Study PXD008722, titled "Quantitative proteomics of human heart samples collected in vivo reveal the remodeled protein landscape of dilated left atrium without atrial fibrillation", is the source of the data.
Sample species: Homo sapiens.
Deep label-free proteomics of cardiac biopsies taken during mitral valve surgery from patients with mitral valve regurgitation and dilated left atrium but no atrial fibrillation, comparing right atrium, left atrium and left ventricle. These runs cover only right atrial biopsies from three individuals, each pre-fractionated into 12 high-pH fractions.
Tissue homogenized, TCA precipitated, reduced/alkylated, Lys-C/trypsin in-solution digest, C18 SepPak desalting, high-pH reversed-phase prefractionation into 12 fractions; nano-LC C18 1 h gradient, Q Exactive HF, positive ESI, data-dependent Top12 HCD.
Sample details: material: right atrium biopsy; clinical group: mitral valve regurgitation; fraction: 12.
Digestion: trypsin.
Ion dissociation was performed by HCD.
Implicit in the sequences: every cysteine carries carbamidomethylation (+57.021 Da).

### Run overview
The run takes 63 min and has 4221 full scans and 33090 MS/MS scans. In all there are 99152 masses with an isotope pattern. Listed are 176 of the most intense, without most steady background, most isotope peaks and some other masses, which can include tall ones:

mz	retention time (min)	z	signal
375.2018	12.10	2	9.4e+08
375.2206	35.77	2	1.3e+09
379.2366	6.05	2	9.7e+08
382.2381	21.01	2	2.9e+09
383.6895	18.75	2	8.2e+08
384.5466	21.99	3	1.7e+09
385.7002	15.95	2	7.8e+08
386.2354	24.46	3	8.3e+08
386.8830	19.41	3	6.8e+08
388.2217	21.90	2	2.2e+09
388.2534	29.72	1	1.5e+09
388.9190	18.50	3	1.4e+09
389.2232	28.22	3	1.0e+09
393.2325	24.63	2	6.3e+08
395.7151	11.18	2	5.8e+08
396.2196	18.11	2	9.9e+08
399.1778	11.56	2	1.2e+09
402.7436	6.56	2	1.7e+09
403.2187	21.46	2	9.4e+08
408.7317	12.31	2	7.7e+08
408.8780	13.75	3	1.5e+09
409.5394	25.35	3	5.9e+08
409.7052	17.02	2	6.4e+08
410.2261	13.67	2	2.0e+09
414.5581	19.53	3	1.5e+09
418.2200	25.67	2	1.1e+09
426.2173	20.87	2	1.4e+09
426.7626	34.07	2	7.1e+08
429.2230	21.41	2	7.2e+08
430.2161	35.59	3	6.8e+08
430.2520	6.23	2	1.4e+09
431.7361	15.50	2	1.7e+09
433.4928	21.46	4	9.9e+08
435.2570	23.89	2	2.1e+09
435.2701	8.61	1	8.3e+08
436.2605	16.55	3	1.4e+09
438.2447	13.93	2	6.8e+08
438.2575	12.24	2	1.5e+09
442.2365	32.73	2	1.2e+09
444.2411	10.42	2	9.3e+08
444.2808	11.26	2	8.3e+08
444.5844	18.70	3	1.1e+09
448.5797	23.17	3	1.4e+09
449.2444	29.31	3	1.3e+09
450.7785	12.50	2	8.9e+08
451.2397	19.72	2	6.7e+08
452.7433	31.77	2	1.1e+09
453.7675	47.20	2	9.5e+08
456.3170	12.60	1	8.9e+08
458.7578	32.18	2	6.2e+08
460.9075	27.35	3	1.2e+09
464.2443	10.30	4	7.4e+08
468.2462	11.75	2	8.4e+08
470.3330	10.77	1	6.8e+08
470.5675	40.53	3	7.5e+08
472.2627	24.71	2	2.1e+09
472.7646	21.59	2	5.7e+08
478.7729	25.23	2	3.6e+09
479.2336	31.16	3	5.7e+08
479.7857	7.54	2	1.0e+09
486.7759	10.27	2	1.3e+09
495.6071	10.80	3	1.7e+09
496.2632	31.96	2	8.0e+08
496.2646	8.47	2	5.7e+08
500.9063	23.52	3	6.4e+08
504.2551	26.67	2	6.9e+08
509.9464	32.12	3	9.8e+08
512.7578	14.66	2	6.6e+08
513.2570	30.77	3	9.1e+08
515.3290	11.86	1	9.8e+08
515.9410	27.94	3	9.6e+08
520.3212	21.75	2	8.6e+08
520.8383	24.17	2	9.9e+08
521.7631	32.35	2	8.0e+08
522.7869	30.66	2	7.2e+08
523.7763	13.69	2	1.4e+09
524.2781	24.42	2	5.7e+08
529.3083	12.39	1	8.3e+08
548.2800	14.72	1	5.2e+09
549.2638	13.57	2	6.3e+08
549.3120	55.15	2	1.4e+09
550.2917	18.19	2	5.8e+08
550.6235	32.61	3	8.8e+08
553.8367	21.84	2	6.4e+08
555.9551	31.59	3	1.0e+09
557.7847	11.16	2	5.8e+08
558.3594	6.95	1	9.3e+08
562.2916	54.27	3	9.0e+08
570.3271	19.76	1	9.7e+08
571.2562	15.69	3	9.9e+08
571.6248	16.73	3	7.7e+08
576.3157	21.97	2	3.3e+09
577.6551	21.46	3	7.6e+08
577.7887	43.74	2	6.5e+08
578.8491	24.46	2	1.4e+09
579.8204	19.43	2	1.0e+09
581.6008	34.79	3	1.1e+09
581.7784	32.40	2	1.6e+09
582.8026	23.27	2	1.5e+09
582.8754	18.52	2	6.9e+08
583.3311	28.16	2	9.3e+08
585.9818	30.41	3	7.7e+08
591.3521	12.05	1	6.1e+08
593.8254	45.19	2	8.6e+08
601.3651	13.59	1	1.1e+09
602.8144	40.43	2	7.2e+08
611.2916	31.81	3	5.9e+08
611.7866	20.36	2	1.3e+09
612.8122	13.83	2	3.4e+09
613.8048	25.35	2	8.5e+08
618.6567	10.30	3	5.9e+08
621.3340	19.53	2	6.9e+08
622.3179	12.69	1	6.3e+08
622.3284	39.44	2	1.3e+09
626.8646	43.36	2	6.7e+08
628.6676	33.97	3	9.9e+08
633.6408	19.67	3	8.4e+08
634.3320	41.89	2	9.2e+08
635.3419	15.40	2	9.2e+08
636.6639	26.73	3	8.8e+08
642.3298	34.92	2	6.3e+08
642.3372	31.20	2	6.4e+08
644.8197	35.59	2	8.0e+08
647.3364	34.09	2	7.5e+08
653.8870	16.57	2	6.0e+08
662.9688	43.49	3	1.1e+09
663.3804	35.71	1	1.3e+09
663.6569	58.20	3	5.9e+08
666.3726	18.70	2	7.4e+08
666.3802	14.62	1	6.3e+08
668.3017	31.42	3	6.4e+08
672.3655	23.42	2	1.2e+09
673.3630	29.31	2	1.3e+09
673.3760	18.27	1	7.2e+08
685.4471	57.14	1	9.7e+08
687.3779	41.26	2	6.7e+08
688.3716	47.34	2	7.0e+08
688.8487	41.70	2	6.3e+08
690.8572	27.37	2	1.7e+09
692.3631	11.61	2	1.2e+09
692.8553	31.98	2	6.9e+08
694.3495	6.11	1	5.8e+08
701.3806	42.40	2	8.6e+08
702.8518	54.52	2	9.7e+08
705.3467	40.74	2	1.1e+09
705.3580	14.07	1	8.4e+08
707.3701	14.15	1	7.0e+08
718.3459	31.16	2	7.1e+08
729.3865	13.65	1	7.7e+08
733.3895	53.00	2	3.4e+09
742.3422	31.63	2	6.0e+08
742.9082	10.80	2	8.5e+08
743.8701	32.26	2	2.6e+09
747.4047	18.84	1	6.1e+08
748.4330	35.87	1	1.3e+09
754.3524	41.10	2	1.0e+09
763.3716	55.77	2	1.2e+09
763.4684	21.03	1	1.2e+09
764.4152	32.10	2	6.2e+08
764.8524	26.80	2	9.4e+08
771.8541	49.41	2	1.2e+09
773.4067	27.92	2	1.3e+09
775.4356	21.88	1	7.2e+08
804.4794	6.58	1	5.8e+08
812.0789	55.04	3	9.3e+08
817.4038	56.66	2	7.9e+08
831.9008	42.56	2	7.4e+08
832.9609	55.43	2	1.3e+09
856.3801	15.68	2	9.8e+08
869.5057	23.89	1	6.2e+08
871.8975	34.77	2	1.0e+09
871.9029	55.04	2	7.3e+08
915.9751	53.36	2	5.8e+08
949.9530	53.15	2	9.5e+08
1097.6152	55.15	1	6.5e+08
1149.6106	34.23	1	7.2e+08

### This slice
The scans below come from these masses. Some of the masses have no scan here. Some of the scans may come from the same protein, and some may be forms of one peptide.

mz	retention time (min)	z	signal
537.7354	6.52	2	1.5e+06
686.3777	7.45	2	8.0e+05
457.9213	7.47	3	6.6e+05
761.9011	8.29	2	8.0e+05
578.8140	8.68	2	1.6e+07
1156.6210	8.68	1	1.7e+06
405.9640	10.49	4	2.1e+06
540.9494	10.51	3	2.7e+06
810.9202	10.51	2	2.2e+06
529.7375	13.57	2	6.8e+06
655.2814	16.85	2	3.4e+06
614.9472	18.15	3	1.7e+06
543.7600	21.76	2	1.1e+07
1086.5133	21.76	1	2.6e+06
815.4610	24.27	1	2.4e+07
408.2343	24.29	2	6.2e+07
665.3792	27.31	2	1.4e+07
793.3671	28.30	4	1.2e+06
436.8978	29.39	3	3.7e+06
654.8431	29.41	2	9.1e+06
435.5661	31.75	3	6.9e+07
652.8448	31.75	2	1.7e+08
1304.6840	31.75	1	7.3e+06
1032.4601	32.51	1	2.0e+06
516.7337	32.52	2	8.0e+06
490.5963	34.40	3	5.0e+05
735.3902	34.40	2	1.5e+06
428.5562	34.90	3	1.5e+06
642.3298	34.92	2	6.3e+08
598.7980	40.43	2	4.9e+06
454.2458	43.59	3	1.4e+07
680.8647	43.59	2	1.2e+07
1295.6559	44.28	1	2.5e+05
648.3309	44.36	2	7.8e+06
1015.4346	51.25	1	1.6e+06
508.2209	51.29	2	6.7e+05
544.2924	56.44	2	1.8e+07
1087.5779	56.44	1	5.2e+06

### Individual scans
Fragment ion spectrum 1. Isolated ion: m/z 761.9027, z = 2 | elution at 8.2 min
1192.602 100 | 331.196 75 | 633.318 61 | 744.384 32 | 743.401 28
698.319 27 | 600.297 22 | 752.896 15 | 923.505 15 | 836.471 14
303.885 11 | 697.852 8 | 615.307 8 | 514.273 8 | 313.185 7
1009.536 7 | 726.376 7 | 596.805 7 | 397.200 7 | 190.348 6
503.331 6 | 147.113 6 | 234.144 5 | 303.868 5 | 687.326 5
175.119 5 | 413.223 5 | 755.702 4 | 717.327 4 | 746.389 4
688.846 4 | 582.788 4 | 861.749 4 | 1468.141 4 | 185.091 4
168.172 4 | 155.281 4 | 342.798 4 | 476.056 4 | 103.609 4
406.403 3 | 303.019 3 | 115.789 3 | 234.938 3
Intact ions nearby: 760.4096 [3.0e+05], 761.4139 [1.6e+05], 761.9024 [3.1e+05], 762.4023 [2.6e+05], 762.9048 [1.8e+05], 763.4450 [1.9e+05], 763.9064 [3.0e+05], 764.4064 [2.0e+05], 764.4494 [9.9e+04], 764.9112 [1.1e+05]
Top hit: AANRTPPKSPGDPSK - 0.99
Protein: Tubulin polymerization-promoting protein (TPPP, O94811)
Labelled peaks: {"y1": 147.113, "int. SP": 185.091, "y2": 234.144, "y3-H2O": 313.185, "y3": 331.196, "b4": 413.223, "b5": 514.273, "b12(2+)": 596.805, "y6": 600.297, "y7": 687.326, "b14(2+)": 688.846, "y14(2+)": 726.376, "precursor-H2O(2+)": 752.896, "b8": 836.471, "b9": 923.505, "y10": 1009.536, "b12": 1192.602}

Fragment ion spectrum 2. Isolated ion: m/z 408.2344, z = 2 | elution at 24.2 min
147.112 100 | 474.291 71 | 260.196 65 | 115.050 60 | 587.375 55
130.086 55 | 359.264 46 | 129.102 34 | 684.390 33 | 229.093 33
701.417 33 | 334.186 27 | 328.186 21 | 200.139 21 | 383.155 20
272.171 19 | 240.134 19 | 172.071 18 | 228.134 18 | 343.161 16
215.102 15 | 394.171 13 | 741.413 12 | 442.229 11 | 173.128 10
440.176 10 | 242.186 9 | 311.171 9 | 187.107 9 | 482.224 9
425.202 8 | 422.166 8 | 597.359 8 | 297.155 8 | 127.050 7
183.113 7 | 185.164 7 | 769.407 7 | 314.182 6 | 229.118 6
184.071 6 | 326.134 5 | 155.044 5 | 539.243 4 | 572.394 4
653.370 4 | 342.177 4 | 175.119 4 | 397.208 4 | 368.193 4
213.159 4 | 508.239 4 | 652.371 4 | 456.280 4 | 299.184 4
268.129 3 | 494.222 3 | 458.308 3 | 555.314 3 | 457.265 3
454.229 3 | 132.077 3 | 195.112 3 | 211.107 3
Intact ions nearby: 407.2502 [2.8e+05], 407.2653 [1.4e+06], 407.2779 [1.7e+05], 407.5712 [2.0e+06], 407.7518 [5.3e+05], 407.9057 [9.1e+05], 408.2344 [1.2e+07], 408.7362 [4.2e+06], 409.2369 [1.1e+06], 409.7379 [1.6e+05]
Top hit: GGNLDVLK - 0.99
Protein: Ankyrin repeat domain-containing protein 1 (ANKRD1, Q15327)
Labelled peaks: {"b2": 115.050, "y1-H2O": 129.102, "y1-NH3": 130.086, "y1": 147.112, "int. GN": 172.071, "int. VL-CO": 185.164, "int. DV-CO": 187.107, "int. NL-CO": 200.139, "int. VL": 213.159, "int. DV": 215.102, "int. NL": 228.134, "b3": 229.093, "int. LD": 229.118, "y2-H2O": 242.186, "y2": 260.196, "a4": 314.182, "int. LDV": 328.186, "b4": 342.177, "int. NLD": 343.161, "y3": 359.264, "b5-NH3": 440.176, "int. NLDV": 442.229, "y4-H2O": 456.280, "y4-NH3": 457.265, "y4": 474.291, "b6-NH3": 539.243, "y5": 587.375, "y6-NH3": 684.390, "y6": 701.417, "y7-NH3": 741.413}

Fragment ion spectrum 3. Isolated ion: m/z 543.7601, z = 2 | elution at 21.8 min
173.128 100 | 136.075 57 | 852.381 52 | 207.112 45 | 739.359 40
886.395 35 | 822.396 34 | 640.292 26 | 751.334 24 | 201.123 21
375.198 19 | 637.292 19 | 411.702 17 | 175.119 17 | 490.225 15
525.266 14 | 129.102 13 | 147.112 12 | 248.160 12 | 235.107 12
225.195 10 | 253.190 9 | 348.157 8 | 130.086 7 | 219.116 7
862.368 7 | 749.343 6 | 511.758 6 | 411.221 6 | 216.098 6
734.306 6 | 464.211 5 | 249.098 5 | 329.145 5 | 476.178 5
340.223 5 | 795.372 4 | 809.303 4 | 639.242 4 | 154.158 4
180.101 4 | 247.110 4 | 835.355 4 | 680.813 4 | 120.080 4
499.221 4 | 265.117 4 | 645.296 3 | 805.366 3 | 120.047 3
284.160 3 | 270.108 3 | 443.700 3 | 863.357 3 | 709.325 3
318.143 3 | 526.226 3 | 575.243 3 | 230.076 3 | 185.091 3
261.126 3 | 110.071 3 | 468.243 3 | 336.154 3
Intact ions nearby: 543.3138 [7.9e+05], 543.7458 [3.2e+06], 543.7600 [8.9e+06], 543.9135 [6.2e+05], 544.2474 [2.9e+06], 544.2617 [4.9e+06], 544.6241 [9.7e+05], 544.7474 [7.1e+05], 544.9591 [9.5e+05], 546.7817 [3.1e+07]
Top hit: SLM(+15.99)VDNYTK - 0.99
Protein: Isoform 4 of Microtubule-associated protein 4 (MAP4, P27816-4)
Labelled peaks: {"y1-H2O": 129.102, "y1-NH3": 130.086, "imm(Y)": 136.075, "y1": 147.112, "a2": 173.128, "b2": 201.123, "int. M(+15.99)V-CO": 219.116, "int. DN": 230.076, "int. M(+15.99)V": 247.110, "y2": 248.160, "int. LM(+15.99)": 261.126, "int. YT": 265.117, "b3-CH4SO": 284.160, "int. VDN": 329.145, "b3": 348.157, "y3": 411.221, "y7-CH4SO(2+)": 411.702, "y7(2+)": 443.700, "int. M(+15.99)VDN": 476.178, "precursor-CH4SO(2+)": 511.758, "y4": 525.266, "y5": 640.292, "y6": 739.359, "y7-CH4SO": 822.396, "y7": 886.395}

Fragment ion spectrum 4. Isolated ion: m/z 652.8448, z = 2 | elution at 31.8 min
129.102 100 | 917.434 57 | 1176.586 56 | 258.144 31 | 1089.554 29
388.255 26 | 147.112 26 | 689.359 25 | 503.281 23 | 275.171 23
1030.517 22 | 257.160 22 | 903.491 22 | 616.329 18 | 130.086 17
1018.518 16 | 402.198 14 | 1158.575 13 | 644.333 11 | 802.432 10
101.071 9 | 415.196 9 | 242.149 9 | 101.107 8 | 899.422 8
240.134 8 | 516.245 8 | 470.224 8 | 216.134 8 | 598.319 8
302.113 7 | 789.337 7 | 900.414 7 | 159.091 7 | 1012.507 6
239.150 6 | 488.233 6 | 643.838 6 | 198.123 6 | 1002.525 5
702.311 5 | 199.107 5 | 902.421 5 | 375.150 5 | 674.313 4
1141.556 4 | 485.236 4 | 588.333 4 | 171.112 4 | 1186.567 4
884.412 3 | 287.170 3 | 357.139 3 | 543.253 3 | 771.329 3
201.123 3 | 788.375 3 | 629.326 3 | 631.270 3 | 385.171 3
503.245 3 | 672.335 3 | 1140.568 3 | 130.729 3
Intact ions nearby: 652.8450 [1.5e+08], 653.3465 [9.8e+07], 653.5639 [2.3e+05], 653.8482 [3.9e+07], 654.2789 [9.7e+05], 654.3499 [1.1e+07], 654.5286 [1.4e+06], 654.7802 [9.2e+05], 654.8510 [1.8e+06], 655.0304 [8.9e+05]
Top hit: KSADTLWDIQK - 0.99
Protein: L-lactate dehydrogenase B chain (LDHB, P07195)
Labelled peaks: {"imm(Q)": 101.071, "a1": 101.107, "y1-H2O": 129.102, "y1-NH3": 130.086, "y1": 147.112, "imm(W)": 159.091, "b2-H2O": 198.123, "b2-NH3": 199.107, "b2": 216.134, "int. IQ": 242.149, "y2-H2O": 257.160, "y2-NH3": 258.144, "y2": 275.171, "b3": 287.170, "int. WD": 302.113, "int. SADT": 375.150, "b4-NH3": 385.171, "y3": 388.255, "b4": 402.198, "int. LWD": 415.196, "b5-H2O": 485.236, "b5": 503.245, "y4": 503.281, "int. DTLW": 516.245, "int. WDIQ": 543.253, "a6": 588.333, "b6-H2O": 598.319, "b6": 616.329, "precursor-H2O(2+)": 643.838, "precursor-NH3(2+)": 644.333, "y5-NH3": 672.335, "y5": 689.359, "b8-H2O": 899.422, "b8-NH3": 900.414, "y7": 903.491, "b8": 917.434, "a9": 1002.525, "b9-H2O": 1012.507, "y8": 1018.518, "b9": 1030.517, "y9": 1089.554, "b10-H2O": 1140.568, "b10-NH3": 1141.556, "b10": 1158.575, "y10": 1176.586}

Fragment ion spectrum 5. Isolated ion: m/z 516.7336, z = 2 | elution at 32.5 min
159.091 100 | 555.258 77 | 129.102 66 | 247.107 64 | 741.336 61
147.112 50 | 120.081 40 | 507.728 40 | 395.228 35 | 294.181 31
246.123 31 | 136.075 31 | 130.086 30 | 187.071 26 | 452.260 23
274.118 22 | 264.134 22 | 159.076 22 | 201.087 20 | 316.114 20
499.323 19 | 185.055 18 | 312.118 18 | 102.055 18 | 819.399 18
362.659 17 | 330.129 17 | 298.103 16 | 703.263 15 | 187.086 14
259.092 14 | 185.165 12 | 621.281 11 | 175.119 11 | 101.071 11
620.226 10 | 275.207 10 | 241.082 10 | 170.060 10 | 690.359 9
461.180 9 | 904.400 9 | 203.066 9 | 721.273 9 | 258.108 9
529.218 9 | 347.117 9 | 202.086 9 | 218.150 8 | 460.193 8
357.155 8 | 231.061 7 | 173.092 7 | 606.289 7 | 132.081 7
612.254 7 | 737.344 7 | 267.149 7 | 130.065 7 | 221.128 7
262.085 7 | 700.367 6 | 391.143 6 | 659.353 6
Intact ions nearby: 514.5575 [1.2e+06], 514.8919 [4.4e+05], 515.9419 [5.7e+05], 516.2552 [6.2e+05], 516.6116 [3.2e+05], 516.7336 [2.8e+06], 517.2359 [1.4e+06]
Top hit: QYWCTFK - 0.99
Protein: Fermitin family homolog 2 (FERMT2, Q96AC1)
Labelled peaks: {"a1": 101.071, "imm(F)": 120.081, "y1-H2O": 129.102, "y1-NH3": 130.086, "imm(Y)": 136.075, "y1": 147.112, "imm(W)": 159.091, "int. CT": 262.085, "a2": 264.134, "b2-H2O": 274.118, "y2": 294.181, "int. WC": 347.117, "y5-NH3(2+)": 362.659, "y3": 395.228, "b3-H2O": 460.193, "b3-NH3": 461.180, "precursor-H2O(2+)": 507.728, "y4": 555.258, "b4-H2O": 620.226, "b5-H2O": 721.273, "y5": 741.336, "y6": 904.400}

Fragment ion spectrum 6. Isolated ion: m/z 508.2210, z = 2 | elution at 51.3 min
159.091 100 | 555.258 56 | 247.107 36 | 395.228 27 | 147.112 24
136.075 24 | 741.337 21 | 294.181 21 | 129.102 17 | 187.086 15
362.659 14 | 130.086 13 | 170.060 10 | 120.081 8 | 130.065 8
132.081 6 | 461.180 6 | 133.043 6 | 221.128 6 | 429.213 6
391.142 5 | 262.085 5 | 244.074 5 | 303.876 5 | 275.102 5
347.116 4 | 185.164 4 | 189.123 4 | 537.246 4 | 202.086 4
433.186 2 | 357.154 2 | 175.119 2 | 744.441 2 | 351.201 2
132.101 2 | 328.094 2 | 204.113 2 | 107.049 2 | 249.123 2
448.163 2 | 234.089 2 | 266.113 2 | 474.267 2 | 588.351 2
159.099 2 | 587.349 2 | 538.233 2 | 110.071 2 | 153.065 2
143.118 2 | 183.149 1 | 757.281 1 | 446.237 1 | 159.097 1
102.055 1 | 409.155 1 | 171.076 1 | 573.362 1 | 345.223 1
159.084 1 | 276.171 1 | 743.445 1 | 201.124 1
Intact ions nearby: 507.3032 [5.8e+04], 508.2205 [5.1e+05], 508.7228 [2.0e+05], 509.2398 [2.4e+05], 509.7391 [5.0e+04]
Relative to scan 5, the neutral mass is about 17.03 Da lighter. Shared peaks include scan 5's y1, y2, y3, y4 and y5.
Top hit: (-17.03)-QYWCTFK - 0.99
Protein: Fermitin family homolog 2 (FERMT2, Q96AC1)
Labelled peaks: {"imm(F)": 120.081, "y1-H2O": 129.102, "y1-NH3": 130.086, "imm(C(cam))": 133.043, "imm(Y)": 136.075, "y1": 147.112, "imm(W)": 159.091, "int. TF-CO": 221.128, "int. CT-CO": 234.089, "int. CT-H2O": 244.074, "a2": 247.107, "int. TF": 249.123, "int. CT": 262.085, "b2": 275.102, "y2-H2O": 276.171, "y2": 294.181, "int. WC": 347.116, "y5-NH3(2+)": 362.659, "int. CTF-H2O": 391.142, "y3": 395.228, "int. CTF": 409.155, "a3": 433.186, "int. WCT": 448.163, "b3": 461.180, "y4-H2O": 537.246, "y4-NH3": 538.233, "y4": 555.258, "y5": 741.337}

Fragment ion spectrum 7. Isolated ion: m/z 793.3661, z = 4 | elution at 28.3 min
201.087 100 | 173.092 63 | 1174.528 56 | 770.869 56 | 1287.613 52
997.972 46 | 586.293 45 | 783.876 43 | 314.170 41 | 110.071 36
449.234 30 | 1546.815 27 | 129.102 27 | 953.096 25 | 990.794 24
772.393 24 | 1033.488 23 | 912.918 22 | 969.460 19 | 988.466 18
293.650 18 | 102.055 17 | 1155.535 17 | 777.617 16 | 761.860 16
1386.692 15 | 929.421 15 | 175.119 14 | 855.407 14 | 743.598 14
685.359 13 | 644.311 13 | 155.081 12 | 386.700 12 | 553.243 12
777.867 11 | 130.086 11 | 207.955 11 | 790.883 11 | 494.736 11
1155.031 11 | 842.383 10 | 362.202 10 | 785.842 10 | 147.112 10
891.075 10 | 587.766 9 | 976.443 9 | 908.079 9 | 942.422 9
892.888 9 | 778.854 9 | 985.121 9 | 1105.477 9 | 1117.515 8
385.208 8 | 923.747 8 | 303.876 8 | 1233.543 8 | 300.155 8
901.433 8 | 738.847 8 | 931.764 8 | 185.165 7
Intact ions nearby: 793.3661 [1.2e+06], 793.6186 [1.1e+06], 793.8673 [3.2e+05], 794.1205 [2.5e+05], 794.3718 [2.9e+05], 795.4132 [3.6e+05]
Top hit: AELADSM(+15.99)KNEAGIDEGHVIGESESVHSGASK - 0.99
Protein: Isoform 4 of Microtubule-associated protein 4 (MAP4, P27816-4)
Labelled peaks: {"imm(E)": 102.055, "imm(H)": 110.071, "y1-H2O": 129.102, "y1-NH3": 130.086, "y1": 147.112, "a2": 173.092, "b2": 201.087, "y6(2+)": 293.650, "int. LAD": 300.155, "b3": 314.170, "y4": 362.202, "b4": 385.208, "y8(2+)": 386.700, "y5": 449.234, "y10(2+)": 494.736, "b10(2+)": 553.243, "y6": 586.293, "y12(2+)": 587.766, "y13(2+)": 644.311, "y7": 685.359, "y8": 772.393, "y16(2+)": 790.883, "y17(2+)": 855.407, "y26(3+)": 891.075, "b17(2+)": 892.888, "y9": 901.433, "b26(3+)": 908.079, "y18(2+)": 912.918, "y27(3+)": 929.421, "b18(2+)": 942.422, "y28(3+)": 953.096, "y19(2+)": 969.460, "b9": 976.443, "y10": 988.466, "y29(3+)": 990.794, "y20(2+)": 997.972, "y21(2+)": 1033.488, "b10": 1105.477, "y11": 1117.515, "y23(2+)": 1155.031, "y23(2+) 13C": 1155.535, "y12": 1174.528, "b12": 1233.543, "y13": 1287.613, "y14": 1386.692}

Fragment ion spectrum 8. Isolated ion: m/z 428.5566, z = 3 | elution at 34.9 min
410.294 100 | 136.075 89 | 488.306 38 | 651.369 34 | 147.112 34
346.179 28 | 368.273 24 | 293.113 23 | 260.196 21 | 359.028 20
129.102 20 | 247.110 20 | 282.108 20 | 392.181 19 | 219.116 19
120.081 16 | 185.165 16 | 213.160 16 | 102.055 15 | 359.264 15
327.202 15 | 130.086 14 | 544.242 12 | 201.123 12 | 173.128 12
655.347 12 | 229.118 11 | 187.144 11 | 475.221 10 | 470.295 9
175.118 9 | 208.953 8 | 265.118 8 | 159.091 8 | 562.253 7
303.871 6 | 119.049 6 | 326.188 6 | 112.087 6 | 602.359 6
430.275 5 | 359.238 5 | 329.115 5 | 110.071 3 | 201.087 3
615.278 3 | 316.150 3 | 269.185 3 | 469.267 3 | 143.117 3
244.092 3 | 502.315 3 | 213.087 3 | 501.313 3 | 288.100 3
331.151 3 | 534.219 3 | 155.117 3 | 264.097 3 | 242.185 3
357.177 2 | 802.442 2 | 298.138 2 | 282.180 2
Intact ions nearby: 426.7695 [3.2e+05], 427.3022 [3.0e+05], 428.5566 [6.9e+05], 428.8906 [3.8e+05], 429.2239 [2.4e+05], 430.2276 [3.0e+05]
Top hit: M(+15.99)VVESAYEVIK - 0.99
Protein: L-lactate dehydrogenase B chain (LDHB, P07195)
Labelled peaks: {"imm(E)": 102.055, "y1-H2O": 129.102, "y1-NH3": 130.086, "imm(Y)": 136.075, "y1": 147.112, "int. VI-CO": 185.165, "int. VE-CO": 201.123, "int. VI": 213.160, "a2": 219.116, "int. VE": 229.118, "y2-H2O": 242.185, "b2": 247.110, "y2": 260.196, "int. YE-CO": 265.118, "b3-CH4SO": 282.180, "int. YE": 293.113, "int. VES-H2O": 298.138, "int. VES": 316.150, "y5(2+)": 326.188, "b3": 346.179, "y3": 359.264, "int. YEV": 392.181, "y4-H2O": 470.295, "b4": 475.221, "y4": 488.306, "b5-H2O": 544.242, "b5": 562.253, "b6-H2O": 615.278, "y5": 651.369}

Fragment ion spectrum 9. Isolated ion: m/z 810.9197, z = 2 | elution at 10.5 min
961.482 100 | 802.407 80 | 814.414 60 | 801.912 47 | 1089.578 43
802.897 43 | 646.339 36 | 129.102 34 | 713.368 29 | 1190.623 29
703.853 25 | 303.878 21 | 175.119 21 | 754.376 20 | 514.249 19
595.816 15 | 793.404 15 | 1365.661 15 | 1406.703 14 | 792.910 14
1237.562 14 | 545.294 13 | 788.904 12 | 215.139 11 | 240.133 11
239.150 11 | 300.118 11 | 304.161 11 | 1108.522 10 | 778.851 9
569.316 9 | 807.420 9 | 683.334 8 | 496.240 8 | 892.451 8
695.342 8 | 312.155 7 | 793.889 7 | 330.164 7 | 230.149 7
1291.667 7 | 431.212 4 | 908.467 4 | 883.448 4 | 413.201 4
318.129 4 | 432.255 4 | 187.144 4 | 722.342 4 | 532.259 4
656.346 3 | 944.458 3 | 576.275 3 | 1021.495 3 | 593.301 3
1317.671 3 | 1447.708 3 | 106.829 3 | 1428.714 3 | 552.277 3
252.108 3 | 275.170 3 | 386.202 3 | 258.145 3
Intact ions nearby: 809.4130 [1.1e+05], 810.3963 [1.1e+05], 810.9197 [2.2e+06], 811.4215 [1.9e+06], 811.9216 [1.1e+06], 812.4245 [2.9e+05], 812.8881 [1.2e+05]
Top hit: LTDTTKFTGSHKER - 0.99
Protein: Tubulin polymerization-promoting protein (TPPP, O94811)
Labelled peaks: {"y1": 175.119, "a2": 187.144, "b2": 215.139, "int. TK": 230.149, "int. KE-H2O": 240.133, "int. KE": 258.145, "int. TDT-H2O": 300.118, "y2": 304.161, "b3-H2O": 312.155, "int. TDT": 318.129, "b3": 330.164, "b4-H2O": 413.201, "b4": 431.212, "y3": 432.255, "b5-H2O": 514.249, "b5": 532.259, "y9(2+)": 545.294, "y4": 569.316, "y10(2+)": 595.816, "y11(2+)": 646.339, "y5": 656.346, "y12-NH3(2+)": 695.342, "y12(2+)": 703.853, "y6": 713.368, "y13(2+)": 754.376, "precursor-H2O(2+)": 801.912, "precursor-NH3(2+)": 802.407, "b7": 807.420, "y7": 814.414, "b8": 908.467, "y8-NH3": 944.458, "y8": 961.482, "y9": 1089.578, "y10": 1190.623, "y11": 1291.667, "b12": 1317.671, "y12": 1406.703, "b13-H2O": 1428.714}

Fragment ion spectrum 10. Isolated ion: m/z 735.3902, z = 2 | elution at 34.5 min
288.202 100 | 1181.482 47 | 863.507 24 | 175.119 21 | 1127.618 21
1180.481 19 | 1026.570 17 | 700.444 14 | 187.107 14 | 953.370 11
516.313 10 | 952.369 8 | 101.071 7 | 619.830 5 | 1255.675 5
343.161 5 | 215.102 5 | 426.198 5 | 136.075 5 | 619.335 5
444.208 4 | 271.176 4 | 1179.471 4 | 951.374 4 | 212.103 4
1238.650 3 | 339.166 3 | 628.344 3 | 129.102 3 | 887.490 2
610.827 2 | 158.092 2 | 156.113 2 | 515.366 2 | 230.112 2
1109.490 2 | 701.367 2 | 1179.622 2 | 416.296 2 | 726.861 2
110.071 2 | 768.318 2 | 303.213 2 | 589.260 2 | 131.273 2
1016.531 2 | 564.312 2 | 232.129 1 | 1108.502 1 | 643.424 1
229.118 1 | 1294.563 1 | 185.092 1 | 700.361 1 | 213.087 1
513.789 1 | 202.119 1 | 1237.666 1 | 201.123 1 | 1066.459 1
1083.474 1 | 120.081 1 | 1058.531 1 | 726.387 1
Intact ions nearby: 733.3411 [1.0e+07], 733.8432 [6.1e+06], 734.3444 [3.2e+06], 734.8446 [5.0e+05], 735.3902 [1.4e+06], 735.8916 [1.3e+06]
Top hit: DVQTYYGQVLKR - 0.99
Protein: Arsenite methyltransferase (AS3MT, Q9HBK9)
Labelled peaks: {"imm(Q)": 101.071, "imm(Y)": 136.075, "y1-NH3": 158.092, "y1": 175.119, "a2": 187.107, "b2": 215.102, "y2": 303.213, "b3": 343.161, "y3": 416.296, "b4-H2O": 426.198, "b4": 444.208, "y8(2+)": 513.789, "y4": 515.366, "y9(2+)": 564.312, "b5-H2O": 589.260, "y10-H2O(2+)": 619.335, "y10-NH3(2+)": 619.830, "y10(2+)": 628.344, "y5": 643.424, "y6": 700.444, "precursor-H2O(2+)": 726.387, "y7": 863.507, "y8": 1026.570, "y9": 1127.618, "y10-H2O": 1237.666, "y10-NH3": 1238.650, "y10": 1255.675}

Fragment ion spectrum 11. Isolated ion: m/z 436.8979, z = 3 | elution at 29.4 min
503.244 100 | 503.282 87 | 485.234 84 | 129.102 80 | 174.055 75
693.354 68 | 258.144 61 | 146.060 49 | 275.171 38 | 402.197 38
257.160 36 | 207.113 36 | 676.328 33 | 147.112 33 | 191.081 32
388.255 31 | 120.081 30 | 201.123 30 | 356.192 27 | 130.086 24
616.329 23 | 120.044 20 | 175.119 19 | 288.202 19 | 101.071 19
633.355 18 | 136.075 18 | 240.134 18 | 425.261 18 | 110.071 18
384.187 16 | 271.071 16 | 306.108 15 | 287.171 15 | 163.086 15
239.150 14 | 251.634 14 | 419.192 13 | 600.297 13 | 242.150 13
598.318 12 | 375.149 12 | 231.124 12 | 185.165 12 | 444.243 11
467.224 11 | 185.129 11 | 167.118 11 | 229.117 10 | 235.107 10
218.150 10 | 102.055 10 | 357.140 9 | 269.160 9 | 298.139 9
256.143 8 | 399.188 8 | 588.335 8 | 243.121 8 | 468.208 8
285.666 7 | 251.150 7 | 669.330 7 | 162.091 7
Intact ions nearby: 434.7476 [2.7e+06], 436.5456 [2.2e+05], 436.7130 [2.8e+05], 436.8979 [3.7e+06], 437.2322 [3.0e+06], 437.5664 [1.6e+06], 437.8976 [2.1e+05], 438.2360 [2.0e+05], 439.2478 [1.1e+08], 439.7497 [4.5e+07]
Against scan 4, this peptide measures about 4.00 Da heavier. Recurring here: scan 4's b3, b4, b5, b6, y1, y2, y3 and y4. Moved by the same mass: scan 4's y5 to 693.354.
Top hit: KSADTLW(+3.99)DIQK - 0.90
Protein: L-lactate dehydrogenase B chain (LDHB, P07195)
Labelled peaks: {"imm(Q)": 101.071, "y1-H2O": 129.102, "y1-NH3": 130.086, "y1": 147.112, "int. DI-CO": 201.123, "int. DI": 229.117, "int. IQ": 242.150, "b5-H2O(2+)": 243.121, "y2-H2O": 257.160, "y2-NH3": 258.144, "b3-H2O": 269.160, "y2": 275.171, "b3": 287.171, "int. W(+3.99)D": 306.108, "int. SADT": 375.149, "b4-H2O": 384.187, "y3": 388.255, "b4": 402.197, "int. LW(+3.99)D": 419.192, "b5-H2O": 485.234, "b5": 503.244, "y4": 503.282, "a6": 588.335, "b6-H2O": 598.318, "b6": 616.329, "y5-NH3": 676.328, "y5": 693.354}

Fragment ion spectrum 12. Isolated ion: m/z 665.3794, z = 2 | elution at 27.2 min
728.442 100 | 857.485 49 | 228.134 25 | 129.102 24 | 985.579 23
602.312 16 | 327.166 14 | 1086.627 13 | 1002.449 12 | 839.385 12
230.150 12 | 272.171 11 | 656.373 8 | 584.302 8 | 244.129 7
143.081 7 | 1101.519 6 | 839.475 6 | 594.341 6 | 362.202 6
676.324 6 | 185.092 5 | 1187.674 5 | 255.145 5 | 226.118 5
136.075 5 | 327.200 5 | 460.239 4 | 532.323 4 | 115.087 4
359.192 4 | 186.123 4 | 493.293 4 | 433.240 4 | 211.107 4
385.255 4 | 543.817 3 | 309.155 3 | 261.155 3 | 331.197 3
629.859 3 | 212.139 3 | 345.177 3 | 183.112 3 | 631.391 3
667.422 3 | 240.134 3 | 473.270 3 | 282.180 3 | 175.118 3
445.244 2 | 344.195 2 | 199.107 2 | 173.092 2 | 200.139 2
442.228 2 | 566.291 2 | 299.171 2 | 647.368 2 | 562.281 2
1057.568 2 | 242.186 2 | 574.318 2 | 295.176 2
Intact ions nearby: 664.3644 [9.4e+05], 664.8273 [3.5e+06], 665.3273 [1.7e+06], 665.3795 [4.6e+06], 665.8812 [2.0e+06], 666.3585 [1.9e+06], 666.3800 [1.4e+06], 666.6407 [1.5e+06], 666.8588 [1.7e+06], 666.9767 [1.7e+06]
Top hit: AATTKEPVFIPR - 0.90
Labelled peaks: {"a2": 115.087, "b2": 143.081, "int. AT": 173.092, "y1": 175.118, "int. TK-H2O": 212.139, "b3-H2O": 226.118, "int. TK": 230.150, "b3": 244.129, "y2-NH3": 255.145, "y2": 272.171, "b4-H2O": 327.166, "int. TTK": 331.197, "int. PVF": 344.195, "b4": 345.177, "int. TKE": 359.192, "y3": 385.255, "int. TTKE": 460.239, "b5": 473.270, "y8(2+)": 493.293, "y4": 532.323, "y9(2+)": 543.817, "a6": 574.318, "b6-H2O": 584.302, "y10(2+)": 594.341, "b6": 602.312, "y11(2+)": 629.859, "y5": 631.391, "precursor-H2O(2+)": 656.373, "y6": 728.442, "y7-H2O": 839.475, "y7": 857.485, "y8": 985.579, "y9": 1086.627, "y10": 1187.674}
Another precursor seems to contribute: INVYYNEATGGK, 2+, precursor 664.83. Ions: b2 228.134, y3 261.155, b3 327.200, y4 362.202, y5 433.240, y6 562.281, y7 676.324, y8 839.385, y9 1002.449, y10 1101.519

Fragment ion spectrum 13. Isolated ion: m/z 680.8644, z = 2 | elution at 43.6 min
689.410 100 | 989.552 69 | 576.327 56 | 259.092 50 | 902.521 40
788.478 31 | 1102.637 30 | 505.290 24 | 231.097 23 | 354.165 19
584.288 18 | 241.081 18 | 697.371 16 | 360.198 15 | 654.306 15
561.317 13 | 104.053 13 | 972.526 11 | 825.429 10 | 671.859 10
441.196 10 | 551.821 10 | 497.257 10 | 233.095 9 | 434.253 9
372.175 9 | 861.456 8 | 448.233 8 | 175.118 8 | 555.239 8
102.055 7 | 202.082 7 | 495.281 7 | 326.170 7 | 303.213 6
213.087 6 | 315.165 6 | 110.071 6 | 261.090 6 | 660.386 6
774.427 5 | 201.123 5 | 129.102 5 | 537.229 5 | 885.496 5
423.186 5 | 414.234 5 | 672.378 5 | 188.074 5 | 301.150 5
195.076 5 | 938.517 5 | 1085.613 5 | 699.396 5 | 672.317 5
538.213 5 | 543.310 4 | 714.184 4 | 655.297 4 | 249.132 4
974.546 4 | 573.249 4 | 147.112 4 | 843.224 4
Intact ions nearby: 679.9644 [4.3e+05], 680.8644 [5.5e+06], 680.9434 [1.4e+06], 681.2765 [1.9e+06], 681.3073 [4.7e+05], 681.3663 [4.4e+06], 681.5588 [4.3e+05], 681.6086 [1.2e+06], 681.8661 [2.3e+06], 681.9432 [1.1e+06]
Top hit: EELSNVLAAMRK - 0.99
Protein: Large ribosomal subunit protein eL36 (RPL36, Q9Y3U8)
Labelled peaks: {"a1": 102.055, "imm(M)": 104.053, "y1-H2O": 129.102, "y1": 147.112, "int. LS": 201.123, "int. SN": 202.082, "a2": 231.097, "b2-H2O": 241.081, "b2": 259.092, "int. SNV": 301.150, "y2": 303.213, "int. LSN": 315.165, "b3-H2O": 354.165, "b3": 372.175, "int. LSNV": 414.234, "y3": 434.253, "b4-H2O": 441.196, "y9(2+)": 495.281, "y4": 505.290, "y10-NH3(2+)": 543.310, "y10(2+)": 551.821, "b5-H2O": 555.239, "b5": 573.249, "y5": 576.327, "b6-H2O": 654.306, "b6-NH3": 655.297, "precursor-H2O(2+)": 671.859, "b6": 672.317, "y6-NH3": 672.378, "y6": 689.410, "y7": 788.478, "y8-NH3": 885.496, "y8": 902.521, "y9-NH3": 972.526, "y9": 989.552, "y10-NH3": 1085.613, "y10": 1102.637}

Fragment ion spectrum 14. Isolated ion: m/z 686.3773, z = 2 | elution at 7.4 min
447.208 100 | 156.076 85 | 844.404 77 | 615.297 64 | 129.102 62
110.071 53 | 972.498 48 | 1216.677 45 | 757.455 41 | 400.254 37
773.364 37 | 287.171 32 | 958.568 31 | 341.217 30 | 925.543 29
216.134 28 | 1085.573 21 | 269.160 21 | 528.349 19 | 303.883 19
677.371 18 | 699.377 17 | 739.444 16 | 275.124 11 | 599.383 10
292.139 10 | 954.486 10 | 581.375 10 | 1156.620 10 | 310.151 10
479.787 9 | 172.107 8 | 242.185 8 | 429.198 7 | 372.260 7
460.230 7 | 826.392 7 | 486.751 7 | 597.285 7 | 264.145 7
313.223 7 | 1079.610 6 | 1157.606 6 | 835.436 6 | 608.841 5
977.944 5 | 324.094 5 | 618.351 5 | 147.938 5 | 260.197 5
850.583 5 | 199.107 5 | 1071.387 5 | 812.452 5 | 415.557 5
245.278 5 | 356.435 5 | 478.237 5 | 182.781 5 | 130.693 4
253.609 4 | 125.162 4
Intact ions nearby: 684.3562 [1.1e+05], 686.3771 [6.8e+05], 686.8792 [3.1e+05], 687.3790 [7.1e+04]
Top hit: SKALKASAPAPGHH - 0.99
Protein: ATP synthase F(0) complex subunit j, mitochondrial (ATP5MJ, P56378)
Labelled peaks: {"imm(H)": 110.071, "y1": 156.076, "b2-NH3": 199.107, "b2": 216.134, "int. LK": 242.185, "b3-H2O": 269.160, "y2-H2O": 275.124, "b3": 287.171, "int. PGH": 292.139, "int. KAL": 313.223, "a4": 372.260, "b4": 400.254, "y4-H2O": 429.198, "y4": 447.208, "int. PAPGH": 460.230, "y10-NH3(2+)": 478.237, "y10(2+)": 486.751, "b5": 528.349, "b6-H2O": 581.375, "b6": 599.383, "b13(2+)": 608.841, "y6": 615.297, "precursor-H2O(2+)": 677.371, "b8-H2O": 739.444, "b8": 757.455, "y8": 773.364, "y9-H2O": 826.392, "y9": 844.404, "b10": 925.543, "y10-H2O": 954.486, "y10": 972.498, "b12": 1079.610, "y11": 1085.573, "y12": 1156.620, "b13": 1216.677}

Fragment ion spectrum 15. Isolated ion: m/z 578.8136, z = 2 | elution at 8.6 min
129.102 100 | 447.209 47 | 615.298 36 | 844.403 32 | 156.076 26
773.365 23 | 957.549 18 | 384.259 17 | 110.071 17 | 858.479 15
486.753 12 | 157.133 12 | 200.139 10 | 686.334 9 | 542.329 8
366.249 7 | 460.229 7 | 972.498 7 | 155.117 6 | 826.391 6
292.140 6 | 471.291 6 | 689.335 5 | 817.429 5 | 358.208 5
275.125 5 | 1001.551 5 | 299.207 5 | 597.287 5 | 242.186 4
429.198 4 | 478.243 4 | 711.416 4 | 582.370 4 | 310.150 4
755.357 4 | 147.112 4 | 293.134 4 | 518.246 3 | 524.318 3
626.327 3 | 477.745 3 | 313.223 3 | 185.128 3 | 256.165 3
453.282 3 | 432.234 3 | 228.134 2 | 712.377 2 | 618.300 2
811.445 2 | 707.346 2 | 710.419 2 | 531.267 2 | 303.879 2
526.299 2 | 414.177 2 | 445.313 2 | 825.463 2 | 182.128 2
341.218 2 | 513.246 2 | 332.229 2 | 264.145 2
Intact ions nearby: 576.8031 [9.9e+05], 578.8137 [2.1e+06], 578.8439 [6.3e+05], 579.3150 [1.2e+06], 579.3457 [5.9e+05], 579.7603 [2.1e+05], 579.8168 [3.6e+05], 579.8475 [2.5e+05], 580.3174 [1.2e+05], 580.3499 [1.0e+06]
Relative to scan 14, the neutral mass is about 215.13 Da lighter. Shared peaks include scan 14's y1, y4, y6, y8, y9, y10 and y10(2+). Moved by the same mass: scan 14's b4 to 185.128 (b2 here), b5 to 313.223 (b3 here), b6 to 384.259 (b4 here), b8 to 542.329 (b6 here), b10 to 710.419 (b8 here).
Top hit: ALKASAPAPGHH - 0.99
Protein: ATP synthase F(0) complex subunit j, mitochondrial (ATP5MJ, P56378)
Labelled peaks: {"imm(H)": 110.071, "y1": 156.076, "a2": 157.133, "b2": 185.128, "int. KA": 200.139, "int. LK": 242.186, "y2-H2O": 275.125, "int. PGH": 292.140, "y2": 293.134, "b3": 313.223, "int. KASA": 358.208, "b4-H2O": 366.249, "b4": 384.259, "y4-H2O": 429.198, "y4": 447.209, "b5-H2O": 453.282, "int. PAPGH": 460.229, "b5": 471.291, "y10-H2O(2+)": 477.745, "y10-NH3(2+)": 478.243, "y10(2+)": 486.753, "y5": 518.246, "b6-H2O": 524.318, "b6": 542.329, "y6": 615.298, "y7": 686.334, "b8": 710.419, "y8-H2O": 755.357, "y8": 773.365, "y9-H2O": 826.391, "y9": 844.403, "y10": 972.498, "b11": 1001.551}

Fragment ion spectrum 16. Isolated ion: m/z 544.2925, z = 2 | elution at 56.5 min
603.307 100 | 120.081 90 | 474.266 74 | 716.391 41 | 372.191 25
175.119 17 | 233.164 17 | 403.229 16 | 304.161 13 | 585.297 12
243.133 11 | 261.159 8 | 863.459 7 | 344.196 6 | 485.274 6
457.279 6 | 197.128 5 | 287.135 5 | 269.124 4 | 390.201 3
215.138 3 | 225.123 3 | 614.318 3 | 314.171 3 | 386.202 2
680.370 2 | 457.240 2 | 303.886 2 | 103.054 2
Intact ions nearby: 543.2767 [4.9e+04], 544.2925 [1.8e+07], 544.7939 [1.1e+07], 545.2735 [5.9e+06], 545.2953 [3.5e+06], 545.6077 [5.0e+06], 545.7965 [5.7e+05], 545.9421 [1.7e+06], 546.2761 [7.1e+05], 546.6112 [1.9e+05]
Top hit: (-17.03)-QLFLEAVER - 0.99
Protein: Transport and Golgi organization protein 2 homolog (TANGO2, Q6ICL3)
Labelled peaks: {"imm(F)": 120.081, "y1": 175.119, "a2": 197.128, "int. LE-CO": 215.138, "b2": 225.123, "int. LF-CO": 233.164, "int. LE": 243.133, "int. LF": 261.159, "y2-NH3": 287.135, "y2": 304.161, "int. LEA": 314.171, "a3": 344.196, "b3": 372.191, "y3-NH3": 386.202, "int. FLE": 390.201, "y3": 403.229, "y4-NH3": 457.240, "a4": 457.279, "y4": 474.266, "b4": 485.274, "y5-H2O": 585.297, "y5": 603.307, "b5": 614.318, "y6": 716.391, "y7": 863.459}

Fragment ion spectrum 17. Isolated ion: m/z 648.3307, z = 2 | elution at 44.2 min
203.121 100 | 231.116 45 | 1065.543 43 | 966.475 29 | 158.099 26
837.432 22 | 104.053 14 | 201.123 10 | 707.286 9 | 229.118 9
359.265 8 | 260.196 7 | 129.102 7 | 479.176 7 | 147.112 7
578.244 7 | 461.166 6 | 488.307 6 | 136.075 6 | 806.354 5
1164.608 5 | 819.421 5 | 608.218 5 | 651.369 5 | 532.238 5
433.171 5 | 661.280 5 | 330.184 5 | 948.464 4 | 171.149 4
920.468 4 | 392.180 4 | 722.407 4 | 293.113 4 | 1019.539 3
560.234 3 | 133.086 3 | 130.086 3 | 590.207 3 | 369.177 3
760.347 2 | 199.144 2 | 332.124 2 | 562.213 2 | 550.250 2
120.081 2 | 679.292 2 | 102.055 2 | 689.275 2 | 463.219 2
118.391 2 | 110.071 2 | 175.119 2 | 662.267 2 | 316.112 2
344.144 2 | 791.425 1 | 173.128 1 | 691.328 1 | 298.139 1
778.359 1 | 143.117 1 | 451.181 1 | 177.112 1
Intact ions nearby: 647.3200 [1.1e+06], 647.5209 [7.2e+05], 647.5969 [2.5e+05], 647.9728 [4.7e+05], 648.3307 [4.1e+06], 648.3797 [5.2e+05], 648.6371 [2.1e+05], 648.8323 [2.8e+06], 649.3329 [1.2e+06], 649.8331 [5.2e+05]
Relative to scan 8, this peptide measures about 12.00 Da heavier. The peaks in common include scan 8's y1, y2, y3, y4 and y5.
Top hit: MVVES(+27.99)AYEVIK - 0.90
Protein: L-lactate dehydrogenase B chain (LDHB, P07195)
Labelled peaks: {"imm(E)": 102.055, "imm(M)": 104.053, "y1-H2O": 129.102, "y1-NH3": 130.086, "imm(Y)": 136.075, "y1": 147.112, "int. VV-CO": 171.149, "int. VV": 199.144, "int. VE-CO": 201.123, "a2": 203.121, "int. VE": 229.118, "b2": 231.116, "y2": 260.196, "int. YE": 293.113, "int. ES(+27.99)A": 316.112, "b3": 330.184, "int. VES(+27.99)": 344.144, "y3": 359.265, "int. YEV": 392.180, "int. AYEV": 463.219, "int. ES(+27.99)AY": 479.176, "y4": 488.307, "y5": 651.369, "y6": 722.407, "y7-H2O": 819.421, "y7": 837.432, "y8-H2O": 948.464, "y8": 966.475, "y9": 1065.543, "y10": 1164.608}

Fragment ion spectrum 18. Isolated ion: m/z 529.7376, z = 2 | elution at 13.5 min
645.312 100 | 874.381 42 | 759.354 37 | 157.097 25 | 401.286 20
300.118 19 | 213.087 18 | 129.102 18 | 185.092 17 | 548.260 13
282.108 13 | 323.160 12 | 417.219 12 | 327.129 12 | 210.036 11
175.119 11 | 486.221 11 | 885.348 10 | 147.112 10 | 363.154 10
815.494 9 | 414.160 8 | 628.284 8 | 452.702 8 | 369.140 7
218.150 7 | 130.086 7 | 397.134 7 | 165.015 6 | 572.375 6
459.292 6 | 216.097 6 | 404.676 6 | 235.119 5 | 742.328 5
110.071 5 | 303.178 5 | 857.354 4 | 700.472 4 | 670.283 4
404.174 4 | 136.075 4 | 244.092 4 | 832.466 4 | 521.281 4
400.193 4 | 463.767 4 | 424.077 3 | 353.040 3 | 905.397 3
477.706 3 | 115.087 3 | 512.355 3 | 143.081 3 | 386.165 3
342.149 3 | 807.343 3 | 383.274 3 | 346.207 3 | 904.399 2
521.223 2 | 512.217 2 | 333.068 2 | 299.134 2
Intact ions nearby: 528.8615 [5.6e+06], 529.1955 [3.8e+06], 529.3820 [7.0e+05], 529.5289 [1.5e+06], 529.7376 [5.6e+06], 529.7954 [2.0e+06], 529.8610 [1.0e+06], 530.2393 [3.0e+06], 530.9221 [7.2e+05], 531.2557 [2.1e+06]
Top hit: SPDNPMNQR - 0.99
Protein: Coiled-coil domain-containing protein 124 (CCDC124, Q96CT7)
Labelled peaks: {"a2": 157.097, "y1": 175.119, "b2": 185.092, "int. PD": 213.087, "b3-H2O": 282.108, "b3": 300.118, "y2": 303.178, "y5(2+)": 323.160, "int. PDN": 327.129, "a4": 386.165, "b4-NH3": 397.134, "y3-NH3": 400.193, "b4": 414.160, "y3": 417.219, "y8-NH3(2+)": 477.706, "y8(2+)": 486.221, "precursor-NH3(2+)": 521.223, "y4": 548.260, "y5-NH3": 628.284, "y5": 645.312, "y6-NH3": 742.328, "y6": 759.354, "y7-NH3": 857.354, "y7": 874.381}

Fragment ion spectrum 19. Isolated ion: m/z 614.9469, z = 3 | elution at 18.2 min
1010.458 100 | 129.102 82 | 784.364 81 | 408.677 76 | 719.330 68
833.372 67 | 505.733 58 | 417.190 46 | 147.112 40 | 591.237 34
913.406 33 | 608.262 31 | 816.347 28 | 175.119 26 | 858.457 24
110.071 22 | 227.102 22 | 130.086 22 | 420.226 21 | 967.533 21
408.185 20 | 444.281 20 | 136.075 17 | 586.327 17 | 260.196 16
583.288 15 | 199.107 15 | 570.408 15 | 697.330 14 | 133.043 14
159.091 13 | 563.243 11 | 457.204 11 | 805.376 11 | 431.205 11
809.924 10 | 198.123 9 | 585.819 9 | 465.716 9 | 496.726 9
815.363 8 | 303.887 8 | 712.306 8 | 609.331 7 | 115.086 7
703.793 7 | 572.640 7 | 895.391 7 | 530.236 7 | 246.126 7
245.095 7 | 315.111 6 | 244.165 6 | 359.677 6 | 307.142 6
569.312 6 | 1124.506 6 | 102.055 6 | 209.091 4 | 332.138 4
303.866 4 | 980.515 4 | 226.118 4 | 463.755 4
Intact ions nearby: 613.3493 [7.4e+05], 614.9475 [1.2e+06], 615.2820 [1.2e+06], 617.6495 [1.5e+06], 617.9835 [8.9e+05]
Top hit: no reliable match

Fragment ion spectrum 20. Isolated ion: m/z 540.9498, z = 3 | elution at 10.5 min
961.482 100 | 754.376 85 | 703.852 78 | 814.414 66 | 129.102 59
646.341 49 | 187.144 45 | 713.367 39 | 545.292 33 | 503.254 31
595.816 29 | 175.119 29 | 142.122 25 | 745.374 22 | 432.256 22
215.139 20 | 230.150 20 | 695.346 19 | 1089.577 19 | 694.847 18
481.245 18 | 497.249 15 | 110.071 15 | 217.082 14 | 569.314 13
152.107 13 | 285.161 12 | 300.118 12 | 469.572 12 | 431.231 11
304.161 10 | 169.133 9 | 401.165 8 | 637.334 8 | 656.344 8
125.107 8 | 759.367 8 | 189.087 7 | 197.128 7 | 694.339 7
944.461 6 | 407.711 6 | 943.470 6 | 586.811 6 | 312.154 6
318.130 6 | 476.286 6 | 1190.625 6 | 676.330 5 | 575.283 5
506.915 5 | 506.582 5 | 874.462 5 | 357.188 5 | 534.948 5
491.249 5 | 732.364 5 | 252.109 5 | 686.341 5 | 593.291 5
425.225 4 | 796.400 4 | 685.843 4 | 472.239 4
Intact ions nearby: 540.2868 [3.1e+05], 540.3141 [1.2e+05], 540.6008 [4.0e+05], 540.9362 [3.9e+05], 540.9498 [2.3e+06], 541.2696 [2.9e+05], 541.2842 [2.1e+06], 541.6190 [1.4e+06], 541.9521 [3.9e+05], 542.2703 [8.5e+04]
Same neutral mass as scan 9, in a different charge state and at about the same time. Recurring here: that scan's y8, y9, y9(2+), y10, y10(2+), y11(2+), y12(2+) and y13(2+).
Top hit: LTDTTKFTGSHKER - 0.99
Protein: Tubulin polymerization-promoting protein (TPPP, O94811)
Labelled peaks: {"imm(H)": 110.071, "y1": 175.119, "a2": 187.144, "int. TD-CO": 189.087, "b2-H2O": 197.128, "b2": 215.139, "int. TD": 217.082, "int. TK": 230.150, "y4(2+)": 285.161, "int. TDT-H2O": 300.118, "y2": 304.161, "b3-H2O": 312.154, "int. TDT": 318.130, "y6(2+)": 357.188, "y7(2+)": 407.711, "y11(3+)": 431.231, "y3": 432.256, "y12(3+)": 469.572, "y8-H2O(2+)": 472.239, "y8(2+)": 481.245, "y13(3+)": 503.254, "precursor-H2O(3+)": 534.948, "y9(2+)": 545.292, "y4": 569.314, "y10-H2O(2+)": 586.811, "y10(2+)": 595.816, "y11-H2O(2+)": 637.334, "y11(2+)": 646.341, "y5": 656.344, "y12-H2O(2+)": 694.847, "y12-H2O(2+) 13C": 695.346, "y12(2+)": 703.852, "y6": 713.367, "y13-H2O(2+)": 745.374, "y13(2+)": 754.376, "y7-H2O": 796.400, "y7": 814.414, "y8-H2O": 943.470, "y8-NH3": 944.461, "y8": 961.482, "y9": 1089.577, "y10": 1190.625}

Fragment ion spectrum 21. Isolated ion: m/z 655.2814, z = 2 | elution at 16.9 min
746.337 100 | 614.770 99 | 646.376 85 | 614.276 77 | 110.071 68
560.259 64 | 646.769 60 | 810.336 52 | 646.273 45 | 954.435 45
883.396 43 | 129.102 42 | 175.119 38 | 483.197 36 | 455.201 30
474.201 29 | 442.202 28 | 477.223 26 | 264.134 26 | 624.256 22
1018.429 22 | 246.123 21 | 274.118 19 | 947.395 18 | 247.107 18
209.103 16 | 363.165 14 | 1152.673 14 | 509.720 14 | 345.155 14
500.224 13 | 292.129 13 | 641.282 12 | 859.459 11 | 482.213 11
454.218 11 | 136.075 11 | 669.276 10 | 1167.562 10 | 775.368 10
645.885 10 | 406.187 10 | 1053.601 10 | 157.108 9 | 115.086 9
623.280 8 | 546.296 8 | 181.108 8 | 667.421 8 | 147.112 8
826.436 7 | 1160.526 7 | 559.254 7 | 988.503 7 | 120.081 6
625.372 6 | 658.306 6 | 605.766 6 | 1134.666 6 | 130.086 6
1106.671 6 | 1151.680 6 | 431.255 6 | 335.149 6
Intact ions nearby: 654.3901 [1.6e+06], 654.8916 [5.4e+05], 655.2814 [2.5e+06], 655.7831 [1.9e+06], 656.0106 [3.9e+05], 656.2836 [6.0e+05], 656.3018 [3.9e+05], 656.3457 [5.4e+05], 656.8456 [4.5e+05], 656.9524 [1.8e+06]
Top hit: QYAHWM(+15.99)AACR - 0.99
Protein: Fermitin family homolog 2 (FERMT2, Q96AC1)
Labelled peaks: {"imm(H)": 110.071, "imm(Y)": 136.075, "y1-H2O": 157.108, "y1": 175.119, "a2": 264.134, "b2-H2O": 274.118, "b2": 292.129, "y2": 335.149, "b3-H2O": 345.155, "b3": 363.165, "y3": 406.187, "y7-CH4SO(2+)": 442.202, "y7(2+)": 474.201, "y4": 477.223, "b4-H2O": 482.213, "b4-NH3": 483.197, "b4": 500.224, "y8(2+)": 509.720, "y5-CH4SO": 560.259, "precursor-CH4SO(2+)": 623.280, "y5": 624.256, "precursor-H2O(2+)": 646.273, "precursor-NH3(2+)": 646.769, "b5-NH3": 669.276, "y6-CH4SO": 746.337, "y6": 810.336, "y7-CH4SO": 883.396, "y7": 947.395, "y8-CH4SO": 954.435, "y8": 1018.429}

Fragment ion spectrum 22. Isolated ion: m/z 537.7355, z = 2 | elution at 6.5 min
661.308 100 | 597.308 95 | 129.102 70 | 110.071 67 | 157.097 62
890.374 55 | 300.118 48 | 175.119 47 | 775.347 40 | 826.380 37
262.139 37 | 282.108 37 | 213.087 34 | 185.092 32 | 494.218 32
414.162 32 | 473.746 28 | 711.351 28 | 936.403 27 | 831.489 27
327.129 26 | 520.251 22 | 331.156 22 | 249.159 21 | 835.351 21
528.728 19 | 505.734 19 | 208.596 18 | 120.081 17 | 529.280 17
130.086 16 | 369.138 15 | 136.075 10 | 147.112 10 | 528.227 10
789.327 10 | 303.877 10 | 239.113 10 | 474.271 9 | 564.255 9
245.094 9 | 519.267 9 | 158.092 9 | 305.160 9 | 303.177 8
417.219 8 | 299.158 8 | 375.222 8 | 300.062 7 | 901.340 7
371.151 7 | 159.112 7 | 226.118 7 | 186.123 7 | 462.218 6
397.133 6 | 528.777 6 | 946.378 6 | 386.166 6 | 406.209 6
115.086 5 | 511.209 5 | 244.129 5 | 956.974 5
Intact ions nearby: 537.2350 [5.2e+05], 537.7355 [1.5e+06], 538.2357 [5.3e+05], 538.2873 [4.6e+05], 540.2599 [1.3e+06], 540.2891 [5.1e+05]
Against scan 18, this peptide measures about 16.00 Da heavier. Recurring here: scan 18's b2, b3, b4, y1, y2 and y3. Moved by the same mass, divided by the ion's charge: scan 18's y4 to 564.255, y5 to 661.308, y5(2+) to 331.156, y6 to 775.347, y7 to 890.374.
Top hit: SPDNPM(+15.99)NQR - 0.99
Protein: Coiled-coil domain-containing protein 124 (CCDC124, Q96CT7)
Labelled peaks: {"a2": 157.097, "y1-NH3": 158.092, "y1": 175.119, "b2": 185.092, "int. PD": 213.087, "int. PM(+15.99)": 245.094, "b3-H2O": 282.108, "y5-CH4SO(2+)": 299.158, "b3": 300.118, "y2": 303.177, "int. PDN": 327.129, "y5(2+)": 331.156, "a4": 386.166, "b4-NH3": 397.133, "b4": 414.162, "y3": 417.219, "y8-CH4SO(2+)": 462.218, "y8(2+)": 494.218, "precursor-CH4SO(2+)": 505.734, "b5": 511.209, "precursor-H2O(2+)": 528.728, "y4": 564.255, "y5-CH4SO": 597.308, "y5": 661.308, "y6-CH4SO": 711.351, "y6": 775.347, "y7-CH4SO": 826.380, "y7": 890.374}

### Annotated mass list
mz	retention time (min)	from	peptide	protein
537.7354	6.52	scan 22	SPDNPM(+15.99)NQR	CCDC124
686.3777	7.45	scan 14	SKALKASAPAPGHH	ATP5MJ
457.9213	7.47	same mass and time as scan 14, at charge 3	SKALKASAPAPGHH	ATP5MJ
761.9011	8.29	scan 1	AANRTPPKSPGDPSK	TPPP
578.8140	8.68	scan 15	ALKASAPAPGHH	ATP5MJ
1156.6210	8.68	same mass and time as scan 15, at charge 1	ALKASAPAPGHH	ATP5MJ
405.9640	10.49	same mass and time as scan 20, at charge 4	LTDTTKFTGSHKER	TPPP
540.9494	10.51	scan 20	LTDTTKFTGSHKER	TPPP
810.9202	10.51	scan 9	LTDTTKFTGSHKER	TPPP
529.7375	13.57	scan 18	SPDNPMNQR	CCDC124
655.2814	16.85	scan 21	QYAHWM(+15.99)AACR	FERMT2
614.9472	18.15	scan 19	no label	-
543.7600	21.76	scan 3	SLM(+15.99)VDNYTK	MAP4
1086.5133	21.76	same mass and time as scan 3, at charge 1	SLM(+15.99)VDNYTK	MAP4
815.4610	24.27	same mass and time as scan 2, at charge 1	GGNLDVLK	ANKRD1
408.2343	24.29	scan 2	GGNLDVLK	ANKRD1
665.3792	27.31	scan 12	AATTKEPVFIPR	-
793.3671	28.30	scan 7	AELADSM(+15.99)KNEAGIDEGHVIGESESVHSGASK	MAP4
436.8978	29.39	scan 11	KSADTLW(+3.99)DIQK	LDHB
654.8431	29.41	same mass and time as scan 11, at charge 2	KSADTLW(+3.99)DIQK	LDHB
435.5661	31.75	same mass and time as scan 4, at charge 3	KSADTLWDIQK	LDHB
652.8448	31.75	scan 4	KSADTLWDIQK	LDHB
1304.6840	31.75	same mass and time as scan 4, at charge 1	KSADTLWDIQK	LDHB
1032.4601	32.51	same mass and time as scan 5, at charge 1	QYWCTFK	FERMT2
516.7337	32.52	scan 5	QYWCTFK	FERMT2
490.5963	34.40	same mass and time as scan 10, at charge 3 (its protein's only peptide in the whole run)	DVQTYYGQVLKR	AS3MT (rests on one peptide)
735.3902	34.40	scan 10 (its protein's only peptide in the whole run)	DVQTYYGQVLKR	AS3MT (rests on one peptide)
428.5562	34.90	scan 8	M(+15.99)VVESAYEVIK	LDHB
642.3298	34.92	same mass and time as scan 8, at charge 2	M(+15.99)VVESAYEVIK	LDHB
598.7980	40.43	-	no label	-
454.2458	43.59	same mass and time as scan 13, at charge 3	EELSNVLAAMRK	RPL36
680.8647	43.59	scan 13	EELSNVLAAMRK	RPL36
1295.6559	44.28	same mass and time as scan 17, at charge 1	MVVES(+27.99)AYEVIK	LDHB
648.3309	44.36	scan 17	MVVES(+27.99)AYEVIK	LDHB
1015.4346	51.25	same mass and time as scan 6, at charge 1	(-17.03)-QYWCTFK	FERMT2
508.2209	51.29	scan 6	(-17.03)-QYWCTFK	FERMT2
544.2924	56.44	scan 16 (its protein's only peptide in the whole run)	(-17.03)-QLFLEAVER	TANGO2 (rests on one peptide)
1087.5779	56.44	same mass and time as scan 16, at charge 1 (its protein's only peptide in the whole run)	(-17.03)-QLFLEAVER	TANGO2 (rests on one peptide)

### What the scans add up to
- Scans 1, 9 and 20: 2 peptides of Tubulin polymerization-promoting protein (TPPP, O94811). These scans cover residues 10-24 and 166-179 of its 219 residues.
- Scans 3 and 7: 2 peptides of Isoform 4 of Microtubule-associated protein 4 (MAP4, P27816-4). These scans cover residues 83-91 and 138-168 of its 872 residues.
- Scans 4, 8, 11 and 17: 2 peptides of L-lactate dehydrogenase B chain (LDHB, P07195). These scans cover residues 234-244 and 319-329 of its 334 residues.
- Scans 5, 6 and 21: 2 peptides of Fermitin family homolog 2 (FERMT2, Q96AC1). These scans cover residues 394-400 and 463-472 of its 680 residues.
- Scans 14 and 15: 2 peptides of ATP synthase F(0) complex subunit j, mitochondrial (ATP5MJ, P56378). These scans cover residues 45-58 of its 58 residues.